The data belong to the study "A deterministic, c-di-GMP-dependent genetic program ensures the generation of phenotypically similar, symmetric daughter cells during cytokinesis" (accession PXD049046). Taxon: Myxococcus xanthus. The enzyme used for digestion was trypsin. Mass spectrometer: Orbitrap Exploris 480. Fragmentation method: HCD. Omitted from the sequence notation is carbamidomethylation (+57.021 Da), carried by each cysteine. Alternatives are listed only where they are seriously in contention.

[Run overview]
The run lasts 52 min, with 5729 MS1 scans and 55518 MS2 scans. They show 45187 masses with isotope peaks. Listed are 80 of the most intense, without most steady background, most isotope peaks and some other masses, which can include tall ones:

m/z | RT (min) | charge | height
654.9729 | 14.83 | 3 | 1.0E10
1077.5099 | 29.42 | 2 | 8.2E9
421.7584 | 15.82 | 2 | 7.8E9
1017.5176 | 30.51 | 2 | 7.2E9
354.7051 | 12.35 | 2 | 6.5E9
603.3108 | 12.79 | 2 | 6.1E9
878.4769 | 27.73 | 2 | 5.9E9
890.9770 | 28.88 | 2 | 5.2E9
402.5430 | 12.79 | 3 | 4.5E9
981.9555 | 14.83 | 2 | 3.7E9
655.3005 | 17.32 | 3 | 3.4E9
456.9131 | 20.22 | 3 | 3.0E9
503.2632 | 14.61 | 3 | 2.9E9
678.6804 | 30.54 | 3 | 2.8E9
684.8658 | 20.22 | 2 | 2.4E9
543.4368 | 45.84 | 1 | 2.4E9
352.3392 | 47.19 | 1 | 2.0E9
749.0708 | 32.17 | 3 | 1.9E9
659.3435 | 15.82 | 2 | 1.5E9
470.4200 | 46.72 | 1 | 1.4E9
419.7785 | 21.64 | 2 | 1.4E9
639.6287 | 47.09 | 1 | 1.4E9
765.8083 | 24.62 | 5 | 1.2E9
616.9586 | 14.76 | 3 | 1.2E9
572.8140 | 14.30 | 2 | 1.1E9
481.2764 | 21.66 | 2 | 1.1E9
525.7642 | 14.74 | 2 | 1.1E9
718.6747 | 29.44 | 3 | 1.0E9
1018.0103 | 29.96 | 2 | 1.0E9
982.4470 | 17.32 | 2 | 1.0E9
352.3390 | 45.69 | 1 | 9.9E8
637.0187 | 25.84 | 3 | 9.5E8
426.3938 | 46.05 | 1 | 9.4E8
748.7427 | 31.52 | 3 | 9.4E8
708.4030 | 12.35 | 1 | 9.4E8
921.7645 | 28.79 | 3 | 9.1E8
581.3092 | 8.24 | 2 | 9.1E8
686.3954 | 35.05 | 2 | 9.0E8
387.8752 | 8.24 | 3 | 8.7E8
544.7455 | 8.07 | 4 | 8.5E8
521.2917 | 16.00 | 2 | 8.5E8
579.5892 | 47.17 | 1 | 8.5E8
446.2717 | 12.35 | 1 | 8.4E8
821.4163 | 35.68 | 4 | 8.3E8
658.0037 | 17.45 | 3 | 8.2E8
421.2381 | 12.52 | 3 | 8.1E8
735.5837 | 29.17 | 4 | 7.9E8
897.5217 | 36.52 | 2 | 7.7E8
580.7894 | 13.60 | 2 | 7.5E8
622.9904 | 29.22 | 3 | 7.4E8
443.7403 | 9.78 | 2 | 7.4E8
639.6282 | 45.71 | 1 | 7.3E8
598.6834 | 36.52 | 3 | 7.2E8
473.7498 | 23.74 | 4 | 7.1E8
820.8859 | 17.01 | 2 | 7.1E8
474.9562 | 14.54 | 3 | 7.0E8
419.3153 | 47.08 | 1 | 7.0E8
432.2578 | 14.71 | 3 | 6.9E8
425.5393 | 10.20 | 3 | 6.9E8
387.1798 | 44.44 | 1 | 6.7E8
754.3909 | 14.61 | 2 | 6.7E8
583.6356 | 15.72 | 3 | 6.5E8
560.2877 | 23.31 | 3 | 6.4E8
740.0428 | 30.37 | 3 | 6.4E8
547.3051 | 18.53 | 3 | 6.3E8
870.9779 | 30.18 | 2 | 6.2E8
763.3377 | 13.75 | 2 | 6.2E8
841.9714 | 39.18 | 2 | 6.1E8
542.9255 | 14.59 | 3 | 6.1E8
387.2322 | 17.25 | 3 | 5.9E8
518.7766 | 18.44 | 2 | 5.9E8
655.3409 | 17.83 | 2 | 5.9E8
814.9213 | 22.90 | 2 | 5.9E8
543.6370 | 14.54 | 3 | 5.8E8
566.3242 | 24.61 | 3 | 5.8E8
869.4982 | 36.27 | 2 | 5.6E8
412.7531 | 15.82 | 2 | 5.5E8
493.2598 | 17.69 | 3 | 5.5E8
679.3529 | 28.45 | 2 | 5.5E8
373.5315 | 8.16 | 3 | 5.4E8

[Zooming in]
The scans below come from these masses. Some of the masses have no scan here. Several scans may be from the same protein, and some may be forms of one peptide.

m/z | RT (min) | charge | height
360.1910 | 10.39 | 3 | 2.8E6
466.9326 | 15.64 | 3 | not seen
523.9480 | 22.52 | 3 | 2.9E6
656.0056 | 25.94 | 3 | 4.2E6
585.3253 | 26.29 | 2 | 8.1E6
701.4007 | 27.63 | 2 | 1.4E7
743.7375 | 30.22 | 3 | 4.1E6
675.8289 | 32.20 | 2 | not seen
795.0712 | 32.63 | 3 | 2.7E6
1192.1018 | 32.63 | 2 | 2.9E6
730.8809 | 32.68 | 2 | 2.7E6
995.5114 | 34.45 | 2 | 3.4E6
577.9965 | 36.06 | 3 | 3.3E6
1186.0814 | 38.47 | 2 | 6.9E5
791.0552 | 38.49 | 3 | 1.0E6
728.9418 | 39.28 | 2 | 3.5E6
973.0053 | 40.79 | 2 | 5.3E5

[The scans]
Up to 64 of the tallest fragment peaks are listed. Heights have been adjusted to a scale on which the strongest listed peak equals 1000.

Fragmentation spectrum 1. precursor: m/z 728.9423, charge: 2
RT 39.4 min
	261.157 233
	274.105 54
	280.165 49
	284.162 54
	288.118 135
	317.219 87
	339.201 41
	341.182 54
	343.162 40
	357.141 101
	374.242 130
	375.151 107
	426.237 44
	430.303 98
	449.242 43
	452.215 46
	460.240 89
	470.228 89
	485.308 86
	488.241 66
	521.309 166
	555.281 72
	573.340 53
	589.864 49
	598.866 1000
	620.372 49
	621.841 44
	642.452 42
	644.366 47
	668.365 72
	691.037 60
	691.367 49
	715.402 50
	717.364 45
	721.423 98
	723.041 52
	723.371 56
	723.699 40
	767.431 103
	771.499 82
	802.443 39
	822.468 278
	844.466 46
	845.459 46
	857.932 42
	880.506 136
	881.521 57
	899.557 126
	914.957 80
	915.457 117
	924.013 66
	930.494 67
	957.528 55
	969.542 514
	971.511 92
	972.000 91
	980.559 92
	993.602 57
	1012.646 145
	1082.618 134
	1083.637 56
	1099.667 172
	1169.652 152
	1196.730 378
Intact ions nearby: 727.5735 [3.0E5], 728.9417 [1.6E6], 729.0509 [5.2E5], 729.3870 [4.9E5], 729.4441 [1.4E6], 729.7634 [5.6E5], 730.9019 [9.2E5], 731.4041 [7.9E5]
Interpreted peaks:
y3 +LGK: 317.22
y4 +L: 430.30
y6 +LV: 642.45
y7 +E: 771.50
y8 +Q: 899.56
y9 +L: 1012.65
y10 +S: 1099.67
y11 +P: 1196.73
y11++: 598.87
b2 +FI: 261.16
y11-H2O++: 589.86
b6-H2O: 668.37
internal PSLQ: 426.24
internal PSLQE: 555.28
Likeliest peptide: FIPSLQELVLLGK, 99%

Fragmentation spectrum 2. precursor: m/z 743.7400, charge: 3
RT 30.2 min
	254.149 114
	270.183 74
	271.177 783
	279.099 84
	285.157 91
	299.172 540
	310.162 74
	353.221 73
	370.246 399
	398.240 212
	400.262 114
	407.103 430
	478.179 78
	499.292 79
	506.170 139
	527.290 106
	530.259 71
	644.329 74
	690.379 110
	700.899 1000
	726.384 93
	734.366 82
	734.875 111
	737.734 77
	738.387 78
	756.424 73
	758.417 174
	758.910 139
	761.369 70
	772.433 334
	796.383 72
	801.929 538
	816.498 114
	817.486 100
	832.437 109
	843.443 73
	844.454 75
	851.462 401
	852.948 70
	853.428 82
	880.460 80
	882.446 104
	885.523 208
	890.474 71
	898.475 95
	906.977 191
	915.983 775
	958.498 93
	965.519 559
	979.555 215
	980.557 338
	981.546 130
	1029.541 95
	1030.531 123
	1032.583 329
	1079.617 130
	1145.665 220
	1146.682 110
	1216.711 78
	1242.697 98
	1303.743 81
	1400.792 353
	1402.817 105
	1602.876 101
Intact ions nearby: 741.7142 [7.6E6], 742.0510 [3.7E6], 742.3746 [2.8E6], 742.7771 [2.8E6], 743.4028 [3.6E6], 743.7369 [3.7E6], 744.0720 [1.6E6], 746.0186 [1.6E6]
Interpreted peaks:
y4: 400.26
y7 +SER: 772.43
y8 +L: 885.52
y9 +F: 1032.58
y10 +L: 1145.67
y11 +A: 1216.71
y12 +S: 1303.74
y13 +P: 1400.79
y13++: 700.90
y14++ +D: 758.42
y15 +S: 1602.88
y15++: 801.93
y16++ +V: 851.46
y17++ +E: 915.98
y18++ +V: 965.52
b4: 299.17
b5 +V: 398.24
b6 +E: 527.29
y17-H2O++: 906.98
a4: 271.18
a5: 370.25
a6: 499.29
p-NH3+++: 737.73
internal PVG: 254.15
internal GLV: 270.18
Likeliest peptide: GAGLVEVSDPSALFLSERPVGK via the M+1 peak, 99%

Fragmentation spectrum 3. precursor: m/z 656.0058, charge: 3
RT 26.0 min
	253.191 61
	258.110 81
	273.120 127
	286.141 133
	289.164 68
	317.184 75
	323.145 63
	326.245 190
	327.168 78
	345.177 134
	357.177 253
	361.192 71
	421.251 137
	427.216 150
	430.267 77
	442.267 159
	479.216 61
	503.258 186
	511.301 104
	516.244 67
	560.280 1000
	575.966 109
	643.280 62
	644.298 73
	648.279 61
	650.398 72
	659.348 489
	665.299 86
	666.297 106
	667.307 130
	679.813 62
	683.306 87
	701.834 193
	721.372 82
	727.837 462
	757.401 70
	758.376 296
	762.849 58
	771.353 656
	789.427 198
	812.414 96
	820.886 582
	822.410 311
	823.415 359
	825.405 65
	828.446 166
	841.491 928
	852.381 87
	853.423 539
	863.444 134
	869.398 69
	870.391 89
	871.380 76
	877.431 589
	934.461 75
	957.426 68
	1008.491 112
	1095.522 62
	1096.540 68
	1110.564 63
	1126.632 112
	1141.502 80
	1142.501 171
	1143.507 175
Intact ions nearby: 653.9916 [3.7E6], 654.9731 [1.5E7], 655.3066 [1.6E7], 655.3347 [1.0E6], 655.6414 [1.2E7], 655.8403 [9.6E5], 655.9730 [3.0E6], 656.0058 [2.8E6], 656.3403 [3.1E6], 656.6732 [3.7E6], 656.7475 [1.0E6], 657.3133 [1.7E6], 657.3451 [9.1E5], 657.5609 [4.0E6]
Interpreted peaks:
y2 +NR: 289.16
y5 +FRE: 721.37
y5++: 361.19
y12++: 727.84
y13++ +S: 771.35
y14++ +V: 820.89
y15++ +L: 877.43
b3 +VLL: 326.25
Likeliest peptide: VLLVSPGFTESDFRENR, 90%
Probably co-isolated: NAHSATTWSGQYVGGAEAR (3+, m/z 654.97): b3 323.15, y5 503.26, y6 560.28, y7 659.35, y8 822.41, b8 869.40, b11 1141.50

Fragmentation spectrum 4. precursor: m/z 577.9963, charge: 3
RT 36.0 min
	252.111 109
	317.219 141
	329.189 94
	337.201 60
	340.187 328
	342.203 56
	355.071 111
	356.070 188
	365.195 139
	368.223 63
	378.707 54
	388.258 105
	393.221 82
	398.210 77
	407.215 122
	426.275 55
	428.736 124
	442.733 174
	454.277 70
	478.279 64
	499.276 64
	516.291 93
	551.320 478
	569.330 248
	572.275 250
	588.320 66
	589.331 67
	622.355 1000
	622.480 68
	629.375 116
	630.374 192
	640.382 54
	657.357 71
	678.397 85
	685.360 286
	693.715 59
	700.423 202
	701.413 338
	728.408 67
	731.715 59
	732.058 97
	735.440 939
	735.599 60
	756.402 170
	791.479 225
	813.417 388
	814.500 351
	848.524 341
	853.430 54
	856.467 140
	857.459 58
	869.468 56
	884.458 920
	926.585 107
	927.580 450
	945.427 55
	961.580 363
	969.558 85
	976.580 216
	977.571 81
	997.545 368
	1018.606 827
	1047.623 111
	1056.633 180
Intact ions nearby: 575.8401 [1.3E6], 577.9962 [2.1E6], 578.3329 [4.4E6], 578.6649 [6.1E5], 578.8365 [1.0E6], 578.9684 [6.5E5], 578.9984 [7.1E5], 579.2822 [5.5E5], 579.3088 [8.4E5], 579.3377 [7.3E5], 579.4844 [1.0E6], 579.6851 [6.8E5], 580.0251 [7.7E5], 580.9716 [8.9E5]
Interpreted peaks:
y3 +GLK: 317.22
y4 +A: 388.26
y5 +Y: 551.32
y6 +A: 622.36
y7 +L: 735.44
y7++: 368.22
y8 +L: 848.52
y10 +GA: 976.58
y11 +A: 1047.62
b5: 572.28
b6 +L: 685.36
b7 +A: 756.40
b7++: 378.71
b8 +G: 813.42
b8++: 407.22
b9 +A: 884.46
b9++: 442.73
b10 +L: 997.55
b10++: 499.28
b8-H2O++: 398.21
a7: 728.41
a9: 856.47
Likeliest peptide: TREQGLAGALLAYAGLK, 99%
Probably co-isolated: HGGILQYVLR (2+, m/z 578.33): b3 252.11, b4 365.20, b5 478.28, y5 678.40, y6 791.48, y8 961.58, y9 1018.61

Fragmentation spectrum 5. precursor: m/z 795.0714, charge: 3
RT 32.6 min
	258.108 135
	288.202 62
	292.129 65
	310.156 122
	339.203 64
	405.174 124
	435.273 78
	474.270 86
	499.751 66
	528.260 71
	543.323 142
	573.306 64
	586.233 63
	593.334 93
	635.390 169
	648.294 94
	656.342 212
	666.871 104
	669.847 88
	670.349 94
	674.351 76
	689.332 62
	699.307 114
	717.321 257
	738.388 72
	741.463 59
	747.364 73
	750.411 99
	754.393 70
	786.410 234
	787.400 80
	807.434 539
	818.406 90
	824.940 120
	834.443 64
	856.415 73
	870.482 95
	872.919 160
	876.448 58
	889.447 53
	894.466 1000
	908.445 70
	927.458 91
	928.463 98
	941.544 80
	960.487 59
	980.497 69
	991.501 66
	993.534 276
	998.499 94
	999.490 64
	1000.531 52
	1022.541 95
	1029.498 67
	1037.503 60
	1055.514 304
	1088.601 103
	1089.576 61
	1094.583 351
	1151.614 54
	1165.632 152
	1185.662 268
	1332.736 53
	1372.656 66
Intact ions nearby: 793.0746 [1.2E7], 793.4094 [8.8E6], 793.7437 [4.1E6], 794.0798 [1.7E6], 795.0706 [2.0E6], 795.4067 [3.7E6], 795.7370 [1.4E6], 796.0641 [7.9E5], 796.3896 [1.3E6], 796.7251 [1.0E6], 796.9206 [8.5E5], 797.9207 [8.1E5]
Interpreted peaks:
y2 +LR: 288.20
y3 +F: 435.27
y5 +TV: 635.39
y6 +D: 750.41
y7 +G: 807.43
y8 +S: 894.47
y9 +V: 993.53
y10 +T: 1094.58
y11 +A: 1165.63
b7: 717.32
b9 +PL: 927.46
b10 +A: 998.50
b11 +G: 1055.51
y8-H2O: 876.45
y16-H2O++: 824.94
b7-H2O: 699.31
b11-H2O: 1037.50
b14-H2O: 1372.66
a7: 689.33
internal AGY: 292.13
internal PLAG: 339.20
internal PLAGYA: 573.31
b9 isotope: 928.46
Likeliest peptide: LEGGCTVPLAGYATVSGDTVFLR, 99%
Probably co-isolated: QEFPFAEVVPISAR (2+, m/z 795.42): b2 258.11, b3 405.17, y5 543.32, y7 741.46, y9 941.54, y10 1088.60, y11 1185.66, y12 1332.74

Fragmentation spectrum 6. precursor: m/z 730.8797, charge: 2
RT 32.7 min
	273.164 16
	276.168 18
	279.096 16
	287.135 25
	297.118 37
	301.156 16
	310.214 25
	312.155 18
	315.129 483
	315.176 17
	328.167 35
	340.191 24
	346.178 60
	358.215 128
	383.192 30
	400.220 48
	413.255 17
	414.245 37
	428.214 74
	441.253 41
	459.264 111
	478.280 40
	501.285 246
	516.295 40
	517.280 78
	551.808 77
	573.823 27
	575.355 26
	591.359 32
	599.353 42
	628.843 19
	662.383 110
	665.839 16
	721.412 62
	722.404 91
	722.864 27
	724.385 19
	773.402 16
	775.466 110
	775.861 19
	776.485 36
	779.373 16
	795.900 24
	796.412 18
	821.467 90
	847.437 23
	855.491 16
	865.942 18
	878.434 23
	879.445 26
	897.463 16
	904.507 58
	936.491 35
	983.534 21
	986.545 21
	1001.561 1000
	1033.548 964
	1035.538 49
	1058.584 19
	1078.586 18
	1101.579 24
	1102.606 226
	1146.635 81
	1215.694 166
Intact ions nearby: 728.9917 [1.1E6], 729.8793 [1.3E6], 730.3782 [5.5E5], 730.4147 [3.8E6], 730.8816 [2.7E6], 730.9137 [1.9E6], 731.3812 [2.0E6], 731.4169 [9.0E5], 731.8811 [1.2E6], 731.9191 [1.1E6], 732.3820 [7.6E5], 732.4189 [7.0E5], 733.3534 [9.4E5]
Interpreted peaks:
y4: 478.28
y5 +I: 591.36
y6 +M: 722.40
y7 +V: 821.47
y8 +D: 936.49
y9 +P: 1033.55
y9++: 517.28
y10 +L: 1146.64
y10++: 573.82
b3 +GEQ: 315.13
b4 +L: 428.21
y11-H2O++: 628.84
b3-H2O: 297.12
a3: 287.14
a4: 400.22
internal PDV: 312.16
Likeliest peptide: GEQLPDVMIGFVR, 99%
Probably co-isolated: LMLTPELSSLVTR (2+, m/z 730.41): y2 276.17, b3 358.22, b4 459.26, y5 575.36, y6 662.38, y7 775.47, y8 904.51, y9 1001.56, y10 1102.61, y11 1215.69

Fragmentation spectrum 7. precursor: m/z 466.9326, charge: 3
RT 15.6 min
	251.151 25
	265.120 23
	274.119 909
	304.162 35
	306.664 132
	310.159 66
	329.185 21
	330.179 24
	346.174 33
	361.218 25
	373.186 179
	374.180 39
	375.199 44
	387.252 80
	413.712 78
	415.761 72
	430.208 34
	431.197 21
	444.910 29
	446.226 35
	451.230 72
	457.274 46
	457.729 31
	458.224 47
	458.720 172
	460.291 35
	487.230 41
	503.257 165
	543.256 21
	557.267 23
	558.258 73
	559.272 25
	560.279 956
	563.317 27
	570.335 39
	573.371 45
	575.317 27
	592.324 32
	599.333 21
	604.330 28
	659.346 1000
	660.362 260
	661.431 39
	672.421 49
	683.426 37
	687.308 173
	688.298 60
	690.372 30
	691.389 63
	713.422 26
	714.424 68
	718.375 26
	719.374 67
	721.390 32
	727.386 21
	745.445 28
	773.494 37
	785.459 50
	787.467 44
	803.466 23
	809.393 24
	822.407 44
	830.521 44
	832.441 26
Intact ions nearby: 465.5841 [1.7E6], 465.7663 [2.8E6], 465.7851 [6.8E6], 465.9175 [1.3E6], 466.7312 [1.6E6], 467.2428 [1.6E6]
Interpreted peaks:
y3 +SVR: 361.22
y4 +V: 460.29
y5 +I: 573.37
y7 +VD: 787.47
b5++: 306.66
b7++ +VD: 413.71
b7-NH3: 809.39
b11-NH3++: 604.33
Likeliest peptide: SRRPDVDIVSVR, 90%

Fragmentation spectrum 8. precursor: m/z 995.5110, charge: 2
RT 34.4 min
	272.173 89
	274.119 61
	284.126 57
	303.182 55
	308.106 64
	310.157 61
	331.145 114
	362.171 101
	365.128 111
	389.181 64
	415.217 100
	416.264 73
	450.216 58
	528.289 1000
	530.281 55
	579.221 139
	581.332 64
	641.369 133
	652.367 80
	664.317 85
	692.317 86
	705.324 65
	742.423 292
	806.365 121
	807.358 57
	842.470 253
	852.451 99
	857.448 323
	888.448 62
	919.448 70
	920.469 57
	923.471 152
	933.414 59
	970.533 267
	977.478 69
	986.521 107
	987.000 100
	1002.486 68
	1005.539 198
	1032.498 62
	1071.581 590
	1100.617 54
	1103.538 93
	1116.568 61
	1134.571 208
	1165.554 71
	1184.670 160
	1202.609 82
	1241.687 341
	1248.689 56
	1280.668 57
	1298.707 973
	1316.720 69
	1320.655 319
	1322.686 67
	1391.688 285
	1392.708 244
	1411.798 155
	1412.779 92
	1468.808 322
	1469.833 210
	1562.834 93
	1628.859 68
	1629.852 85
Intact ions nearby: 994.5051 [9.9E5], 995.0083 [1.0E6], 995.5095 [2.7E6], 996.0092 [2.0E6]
Interpreted peaks:
y3 +GAR: 303.18
y5 +PQ: 528.29
y6 +L: 641.37
y7 +T: 742.42
y8 +D: 857.45
y9 +L: 970.53
y10 +T: 1071.58
y11 +L: 1184.67
y12 +G: 1241.69
y13 +G: 1298.71
y14 +L: 1411.80
y15 +G: 1468.81
y16 +C: 1628.86
y17++ +F: 888.45
b3 +DVF: 362.17
b5 +CG: 579.22
b6 +L: 692.32
b8 +GG: 806.37
b9 +L: 919.45
b10-H2O: 1002.49
a6: 664.32
p-H2O++: 986.52
p-NH3++: 987.00
internal FC: 308.11
internal CGL: 331.15
internal FCG: 365.13
y16 isotope: 1629.85
Likeliest peptide: DVFCGLGGLTLDTLPQGAR, 99%

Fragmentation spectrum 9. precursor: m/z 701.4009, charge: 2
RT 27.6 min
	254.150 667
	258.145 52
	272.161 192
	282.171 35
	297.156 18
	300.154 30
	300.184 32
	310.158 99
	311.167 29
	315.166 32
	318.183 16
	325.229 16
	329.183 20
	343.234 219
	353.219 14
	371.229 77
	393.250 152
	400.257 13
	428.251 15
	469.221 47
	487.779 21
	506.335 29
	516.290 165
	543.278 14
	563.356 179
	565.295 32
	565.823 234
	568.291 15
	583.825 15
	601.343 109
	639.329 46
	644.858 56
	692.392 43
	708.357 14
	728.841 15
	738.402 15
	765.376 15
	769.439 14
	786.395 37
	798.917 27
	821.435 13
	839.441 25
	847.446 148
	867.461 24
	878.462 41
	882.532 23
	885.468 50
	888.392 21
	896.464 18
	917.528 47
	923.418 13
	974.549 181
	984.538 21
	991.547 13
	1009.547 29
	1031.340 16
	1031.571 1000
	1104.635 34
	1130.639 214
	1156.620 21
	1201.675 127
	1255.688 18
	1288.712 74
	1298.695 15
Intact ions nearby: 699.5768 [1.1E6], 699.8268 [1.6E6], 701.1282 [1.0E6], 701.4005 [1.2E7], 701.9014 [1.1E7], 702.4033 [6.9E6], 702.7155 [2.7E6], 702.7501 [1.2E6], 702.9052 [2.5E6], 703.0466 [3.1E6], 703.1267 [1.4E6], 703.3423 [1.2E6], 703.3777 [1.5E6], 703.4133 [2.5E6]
Interpreted peaks:
y3 +FVK: 393.25
y4 +L: 506.34
y5 +G: 563.36
y6 +K(+226.08): 917.53
y7 +G: 974.55
y7++: 487.78
y8 +G: 1031.57
y8++: 516.29
y9 +V: 1130.64
y9++: 565.82
y10 +A: 1201.68
y10++: 601.34
y11 +S: 1288.71
y11++: 644.86
b3 +LSA: 272.16
b4 +V: 371.23
b5 +G: 428.25
b7 +GK(+226.08): 839.44
b8 +G: 896.46
b9 +L: 1009.55
b10 +F: 1156.62
b11 +V: 1255.69
b3-H2O: 254.15
b4-H2O: 353.22
b7-H2O: 821.44
b8-H2O: 878.46
b9-H2O: 991.55
a4: 343.23
a5: 400.26
p-H2O++: 692.39
internal SAV: 258.15
internal SAVG: 315.17
internal GLF: 318.18
internal GGK(+226.08): 469.22
internal VGGK(+226.08): 568.29
Likeliest peptide: LSAVGGK(+226.08)GLFVK, 90%

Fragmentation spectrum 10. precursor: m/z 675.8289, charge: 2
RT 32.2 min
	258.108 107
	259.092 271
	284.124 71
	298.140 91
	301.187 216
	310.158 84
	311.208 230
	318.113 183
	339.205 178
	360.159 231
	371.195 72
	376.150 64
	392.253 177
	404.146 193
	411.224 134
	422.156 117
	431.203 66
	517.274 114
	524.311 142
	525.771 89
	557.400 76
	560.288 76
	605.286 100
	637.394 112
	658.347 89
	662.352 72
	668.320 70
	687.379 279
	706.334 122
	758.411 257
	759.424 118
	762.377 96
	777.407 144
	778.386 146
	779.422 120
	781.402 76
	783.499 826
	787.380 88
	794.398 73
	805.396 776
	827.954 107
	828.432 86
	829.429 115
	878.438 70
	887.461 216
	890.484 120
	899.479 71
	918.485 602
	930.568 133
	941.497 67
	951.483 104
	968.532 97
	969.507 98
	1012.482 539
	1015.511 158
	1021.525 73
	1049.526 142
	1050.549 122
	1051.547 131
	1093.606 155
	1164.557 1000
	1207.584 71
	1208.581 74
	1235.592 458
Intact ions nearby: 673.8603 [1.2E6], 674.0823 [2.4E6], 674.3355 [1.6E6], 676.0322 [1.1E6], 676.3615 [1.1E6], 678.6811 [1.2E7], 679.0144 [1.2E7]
Interpreted peaks:
b4: 605.29
b5 +T: 706.33
b6 +V: 805.40
b7 +I: 918.49
b8 +M: 1049.53
b9 +D: 1164.56
b10 +A: 1235.59
y3-H2O: 284.12
a6: 777.41
a8: 1021.53
internal MDA: 318.11
internal IMD: 360.16
Likeliest peptide: WRFDTVIMDAP, 85% or RWFDTVIMDAP, 15%

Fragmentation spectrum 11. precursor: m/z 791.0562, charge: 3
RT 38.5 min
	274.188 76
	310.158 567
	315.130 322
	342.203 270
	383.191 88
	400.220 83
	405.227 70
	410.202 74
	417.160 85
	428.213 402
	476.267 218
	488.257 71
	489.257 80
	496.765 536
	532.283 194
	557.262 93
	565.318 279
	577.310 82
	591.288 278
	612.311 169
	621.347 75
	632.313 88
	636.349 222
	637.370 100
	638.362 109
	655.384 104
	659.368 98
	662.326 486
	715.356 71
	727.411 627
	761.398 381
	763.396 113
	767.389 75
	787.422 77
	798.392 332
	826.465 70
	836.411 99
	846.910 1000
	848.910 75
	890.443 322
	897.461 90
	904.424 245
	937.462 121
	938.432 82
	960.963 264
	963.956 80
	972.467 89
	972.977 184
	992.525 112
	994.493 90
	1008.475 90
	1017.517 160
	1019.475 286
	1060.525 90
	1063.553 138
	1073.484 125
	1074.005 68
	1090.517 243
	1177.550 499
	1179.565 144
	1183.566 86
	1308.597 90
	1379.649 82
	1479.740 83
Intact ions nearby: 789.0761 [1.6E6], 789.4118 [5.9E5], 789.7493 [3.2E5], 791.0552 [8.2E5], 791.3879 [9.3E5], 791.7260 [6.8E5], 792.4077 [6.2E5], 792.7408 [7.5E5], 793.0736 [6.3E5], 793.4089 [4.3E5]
Interpreted peaks:
y2 +VR: 274.19
y3 +M: 405.23
y4 +A: 476.27
y5 +D: 591.29
y6 +A: 662.33
y7 +V: 761.40
y8 +E: 890.44
y9 +E: 1019.48
y10 +A: 1090.52
y11 +S: 1177.55
y12 +M: 1308.60
y13 +A: 1379.65
y16++ +PLK(+226.08): 972.47
b3 +QDA: 315.13
b4 +I: 428.21
b6 +PL: 638.36
b7 +K(+226.08): 992.53
b7++: 496.77
b8 +A: 1063.55
b8++: 532.28
y10-NH3: 1073.48
y16-NH3++: 963.96
b4-H2O: 410.20
b7-NH3++: 488.26
b10-H2O++: 632.31
b14-NH3++: 846.91
a4: 400.22
internal SAEE: 417.16
internal PLK(+226.08): 565.32
internal PLK(+226.08)A: 636.35
internal PLK(+226.08)AM: 767.39
y16++ isotope: 972.98
Likeliest peptide: QDAIPLK(+226.08)AMSAEEVADAMVR, 90%

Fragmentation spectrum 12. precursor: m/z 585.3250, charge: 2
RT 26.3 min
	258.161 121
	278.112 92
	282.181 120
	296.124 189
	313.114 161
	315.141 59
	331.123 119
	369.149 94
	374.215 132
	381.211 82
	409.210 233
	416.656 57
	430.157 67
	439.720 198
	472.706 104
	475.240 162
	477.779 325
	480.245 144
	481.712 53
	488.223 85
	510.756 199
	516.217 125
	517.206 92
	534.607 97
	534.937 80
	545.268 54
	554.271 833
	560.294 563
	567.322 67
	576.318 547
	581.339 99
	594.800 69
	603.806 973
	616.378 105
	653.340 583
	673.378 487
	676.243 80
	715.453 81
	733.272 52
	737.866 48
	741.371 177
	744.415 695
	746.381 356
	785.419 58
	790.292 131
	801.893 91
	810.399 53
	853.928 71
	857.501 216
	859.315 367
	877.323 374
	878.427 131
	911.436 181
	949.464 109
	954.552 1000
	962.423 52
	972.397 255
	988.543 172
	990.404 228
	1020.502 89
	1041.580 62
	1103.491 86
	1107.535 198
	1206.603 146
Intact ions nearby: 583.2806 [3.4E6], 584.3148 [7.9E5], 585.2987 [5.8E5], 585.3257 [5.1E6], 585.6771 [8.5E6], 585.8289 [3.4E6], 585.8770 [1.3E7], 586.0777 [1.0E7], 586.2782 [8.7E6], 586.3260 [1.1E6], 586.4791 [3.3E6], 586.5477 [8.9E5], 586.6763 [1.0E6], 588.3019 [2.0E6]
Interpreted peaks:
y3 +QAR: 374.22
y4 +W: 560.29
y5 +L: 673.38
y6 +A: 744.42
y7 +L: 857.50
y8 +P: 954.55
y8++: 477.78
y9 +S: 1041.58
b3-NH3: 296.12
b4-NH3: 409.21
b5-NH3: 480.25
p-H2O++: 576.32
internal PLA: 282.18
Likeliest peptide: QSPLALWQAR, 99%

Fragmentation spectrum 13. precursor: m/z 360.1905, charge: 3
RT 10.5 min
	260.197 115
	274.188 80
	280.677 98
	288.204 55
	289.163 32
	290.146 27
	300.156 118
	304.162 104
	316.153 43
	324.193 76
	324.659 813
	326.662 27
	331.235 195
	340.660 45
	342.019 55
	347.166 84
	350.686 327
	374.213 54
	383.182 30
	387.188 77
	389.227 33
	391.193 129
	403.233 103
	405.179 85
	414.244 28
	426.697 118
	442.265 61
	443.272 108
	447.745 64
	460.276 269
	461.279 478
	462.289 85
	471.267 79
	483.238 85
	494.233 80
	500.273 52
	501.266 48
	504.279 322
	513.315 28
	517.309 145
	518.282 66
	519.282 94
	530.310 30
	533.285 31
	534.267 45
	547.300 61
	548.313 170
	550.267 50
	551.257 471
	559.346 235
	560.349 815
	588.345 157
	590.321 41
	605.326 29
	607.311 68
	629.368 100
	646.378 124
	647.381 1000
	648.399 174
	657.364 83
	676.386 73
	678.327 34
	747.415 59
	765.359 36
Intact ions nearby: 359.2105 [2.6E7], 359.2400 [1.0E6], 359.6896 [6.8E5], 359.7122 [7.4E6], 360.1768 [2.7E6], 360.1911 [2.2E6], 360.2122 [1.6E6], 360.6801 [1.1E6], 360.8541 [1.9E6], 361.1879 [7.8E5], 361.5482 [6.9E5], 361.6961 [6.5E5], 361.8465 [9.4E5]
Interpreted peaks:
y2 +ER: 304.16
y5 +MKD: 678.33
y6 +S: 765.36
y6++: 383.18
y7++ +S: 426.70
y8++ +L: 483.24
Likeliest peptide: ILSSMKDER, 90%

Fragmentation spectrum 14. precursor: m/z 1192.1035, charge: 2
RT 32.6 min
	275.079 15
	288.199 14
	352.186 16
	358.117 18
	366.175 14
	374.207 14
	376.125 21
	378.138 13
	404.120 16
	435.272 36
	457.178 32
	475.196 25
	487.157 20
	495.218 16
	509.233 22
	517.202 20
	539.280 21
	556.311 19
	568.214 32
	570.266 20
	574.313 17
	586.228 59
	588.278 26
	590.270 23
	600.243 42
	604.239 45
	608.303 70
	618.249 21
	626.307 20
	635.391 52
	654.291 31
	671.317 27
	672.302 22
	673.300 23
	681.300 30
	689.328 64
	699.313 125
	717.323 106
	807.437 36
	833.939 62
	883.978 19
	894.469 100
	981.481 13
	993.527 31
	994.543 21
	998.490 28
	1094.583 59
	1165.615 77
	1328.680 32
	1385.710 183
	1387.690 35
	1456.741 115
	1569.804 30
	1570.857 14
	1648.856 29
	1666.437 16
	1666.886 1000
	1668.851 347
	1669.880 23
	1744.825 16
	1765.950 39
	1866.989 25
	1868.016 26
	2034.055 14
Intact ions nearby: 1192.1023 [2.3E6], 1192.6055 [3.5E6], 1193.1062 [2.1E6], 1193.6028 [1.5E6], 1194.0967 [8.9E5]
Same neutral mass as scan 5, at another charge and at about the same time. Shared peaks include that scan's y2, y3, y5, y7, y8, y9, y10 and y11.
Interpreted peaks:
y2 +LR: 288.20
y3 +F: 435.27
y5 +TV: 635.39
y7 +GD: 807.44
y8 +S: 894.47
y9 +V: 993.53
y10 +T: 1094.58
y11 +A: 1165.62
y12 +Y: 1328.68
y13 +G: 1385.71
y14 +A: 1456.74
y15 +L: 1569.80
y16 +P: 1666.89
y16++: 833.94
y17 +V: 1765.95
y18 +T: 1866.99
b5: 517.20
b6 +T: 618.25
b7 +V: 717.32
b10 +PLA: 998.49
y11-H2O++: 574.31
y16-H2O: 1648.86
b6-H2O: 600.24
b7-H2O: 699.31
a7: 689.33
internal GGC: 275.08
internal GGCT: 376.13
internal EGGC: 404.12
Likeliest peptide: LEGGCTVPLAGYATVSGDTVFLR, 99%

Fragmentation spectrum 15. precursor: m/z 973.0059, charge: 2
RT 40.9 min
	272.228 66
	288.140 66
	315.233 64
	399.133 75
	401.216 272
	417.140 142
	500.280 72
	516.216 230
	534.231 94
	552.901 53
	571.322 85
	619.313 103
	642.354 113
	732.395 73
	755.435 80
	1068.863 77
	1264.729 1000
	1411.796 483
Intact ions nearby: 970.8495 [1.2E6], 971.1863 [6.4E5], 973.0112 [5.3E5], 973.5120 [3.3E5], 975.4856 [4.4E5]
Interpreted peaks:
y3 +PER: 401.22
y4 +V: 500.28
y5 +A: 571.32
y6 +A: 642.35
y7 +L: 755.44
y12: 1264.73
y13 +F: 1411.80
b5: 534.23
b4-H2O: 417.14
b5-H2O: 516.22
Likeliest peptide: DMTSVFPEGLILAAVPER, 90%

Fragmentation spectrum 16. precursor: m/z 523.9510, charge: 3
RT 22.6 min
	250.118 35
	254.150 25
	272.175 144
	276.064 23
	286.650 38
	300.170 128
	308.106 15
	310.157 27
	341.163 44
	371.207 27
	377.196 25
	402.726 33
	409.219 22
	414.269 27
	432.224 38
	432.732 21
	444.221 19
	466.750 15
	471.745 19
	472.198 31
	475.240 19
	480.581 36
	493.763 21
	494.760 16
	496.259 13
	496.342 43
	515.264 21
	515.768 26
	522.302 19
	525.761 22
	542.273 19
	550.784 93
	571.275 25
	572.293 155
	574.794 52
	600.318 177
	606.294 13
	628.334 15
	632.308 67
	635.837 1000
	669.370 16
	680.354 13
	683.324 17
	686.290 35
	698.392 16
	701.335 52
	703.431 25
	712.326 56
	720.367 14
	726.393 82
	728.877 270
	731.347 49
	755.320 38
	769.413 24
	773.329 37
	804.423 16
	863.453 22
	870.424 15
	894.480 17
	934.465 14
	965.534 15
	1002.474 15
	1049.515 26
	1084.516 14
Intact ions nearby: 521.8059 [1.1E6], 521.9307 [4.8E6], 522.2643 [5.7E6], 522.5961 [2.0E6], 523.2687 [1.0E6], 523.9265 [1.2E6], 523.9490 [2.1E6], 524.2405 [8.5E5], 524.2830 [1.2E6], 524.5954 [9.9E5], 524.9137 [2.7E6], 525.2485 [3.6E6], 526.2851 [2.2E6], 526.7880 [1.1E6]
Interpreted peaks:
y3 +AMR: 377.20
y6 +PQE: 731.35
y8++ +VR: 493.76
y9++ +N: 550.78
y10++ +V: 600.32
y11++ +A: 635.84
y12++ +W: 728.88
b2 +LW: 300.17
b3 +A: 371.21
y7-NH3: 870.42
y9-NH3++: 542.27
y12-NH3++: 720.37
a2: 272.18
Likeliest peptide: LWAVNVRPQEAMR, 99%

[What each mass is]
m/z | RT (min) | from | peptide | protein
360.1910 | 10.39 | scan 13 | ILSSMKDER | 6-phosphogluconate dehydrogenase, decarboxylating (A0AAE6FW95)
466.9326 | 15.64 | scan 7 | SRRPDVDIVSVR | hemC
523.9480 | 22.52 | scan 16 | LWAVNVRPQEAMR | arsenite-transporting ATPase (A0AA46PYB2)
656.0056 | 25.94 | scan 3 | VLLVSPGFTESDFRENR | Short-chain dehydrogenase (A0AAE6KRE3)
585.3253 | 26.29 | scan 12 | QSPLALWQAR | hemC
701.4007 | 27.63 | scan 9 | LSAVGGK(+226.08)GLFVK | hemC
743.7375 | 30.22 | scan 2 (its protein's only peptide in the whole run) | GAGLVEVSDPSALFLSERPVGK via the M+1 peak | radA (rests on one peptide)
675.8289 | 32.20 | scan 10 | WRFDTVIMDAP | arsenite-transporting ATPase (A0AA46PYB2)
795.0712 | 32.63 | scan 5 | LEGGCTVPLAGYATVSGDTVFLR | hemC
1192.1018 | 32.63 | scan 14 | LEGGCTVPLAGYATVSGDTVFLR | hemC
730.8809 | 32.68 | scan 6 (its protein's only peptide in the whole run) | GEQLPDVMIGFVR | NYN domain-containing protein (Q8VQY3) (rests on one peptide)
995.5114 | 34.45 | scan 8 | DVFCGLGGLTLDTLPQGAR | hemC
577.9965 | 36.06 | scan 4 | TREQGLAGALLAYAGLK | hemC
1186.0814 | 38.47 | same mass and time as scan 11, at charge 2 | QDAIPLK(+226.08)AMSAEEVADAMVR | Short-chain dehydrogenase (A0AAE6KRE3)
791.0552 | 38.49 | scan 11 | QDAIPLK(+226.08)AMSAEEVADAMVR | Short-chain dehydrogenase (A0AAE6KRE3)
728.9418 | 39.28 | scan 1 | FIPSLQELVLLGK | arsenite-transporting ATPase (A0AA46PYB2)
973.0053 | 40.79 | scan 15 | DMTSVFPEGLILAAVPER | hemC

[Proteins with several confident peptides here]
- Scans 1, 10 and 16: 3 peptides of arsenite-transporting ATPase (BHS09_29090, A0AA46PYB2). These scans cover residues 69-81, 109-121 and 135-145 of its 304 residues.
- Scans 3 and 11: 2 peptides of Short-chain dehydrogenase (BHS09_09410, A0AAE6KRE3). These scans cover residues 187-203 and 211-230 of its 275 residues.
- Scans 4, 5, 7, 8, 9, 12, 14 and 15: 7 peptides of Porphobilinogen deaminase (hemC, Q1D8Z8). These scans cover residues 11-20, 52-63, 83-100, 105-123, 137-148, 158-174 and 237-259 of its 314 residues.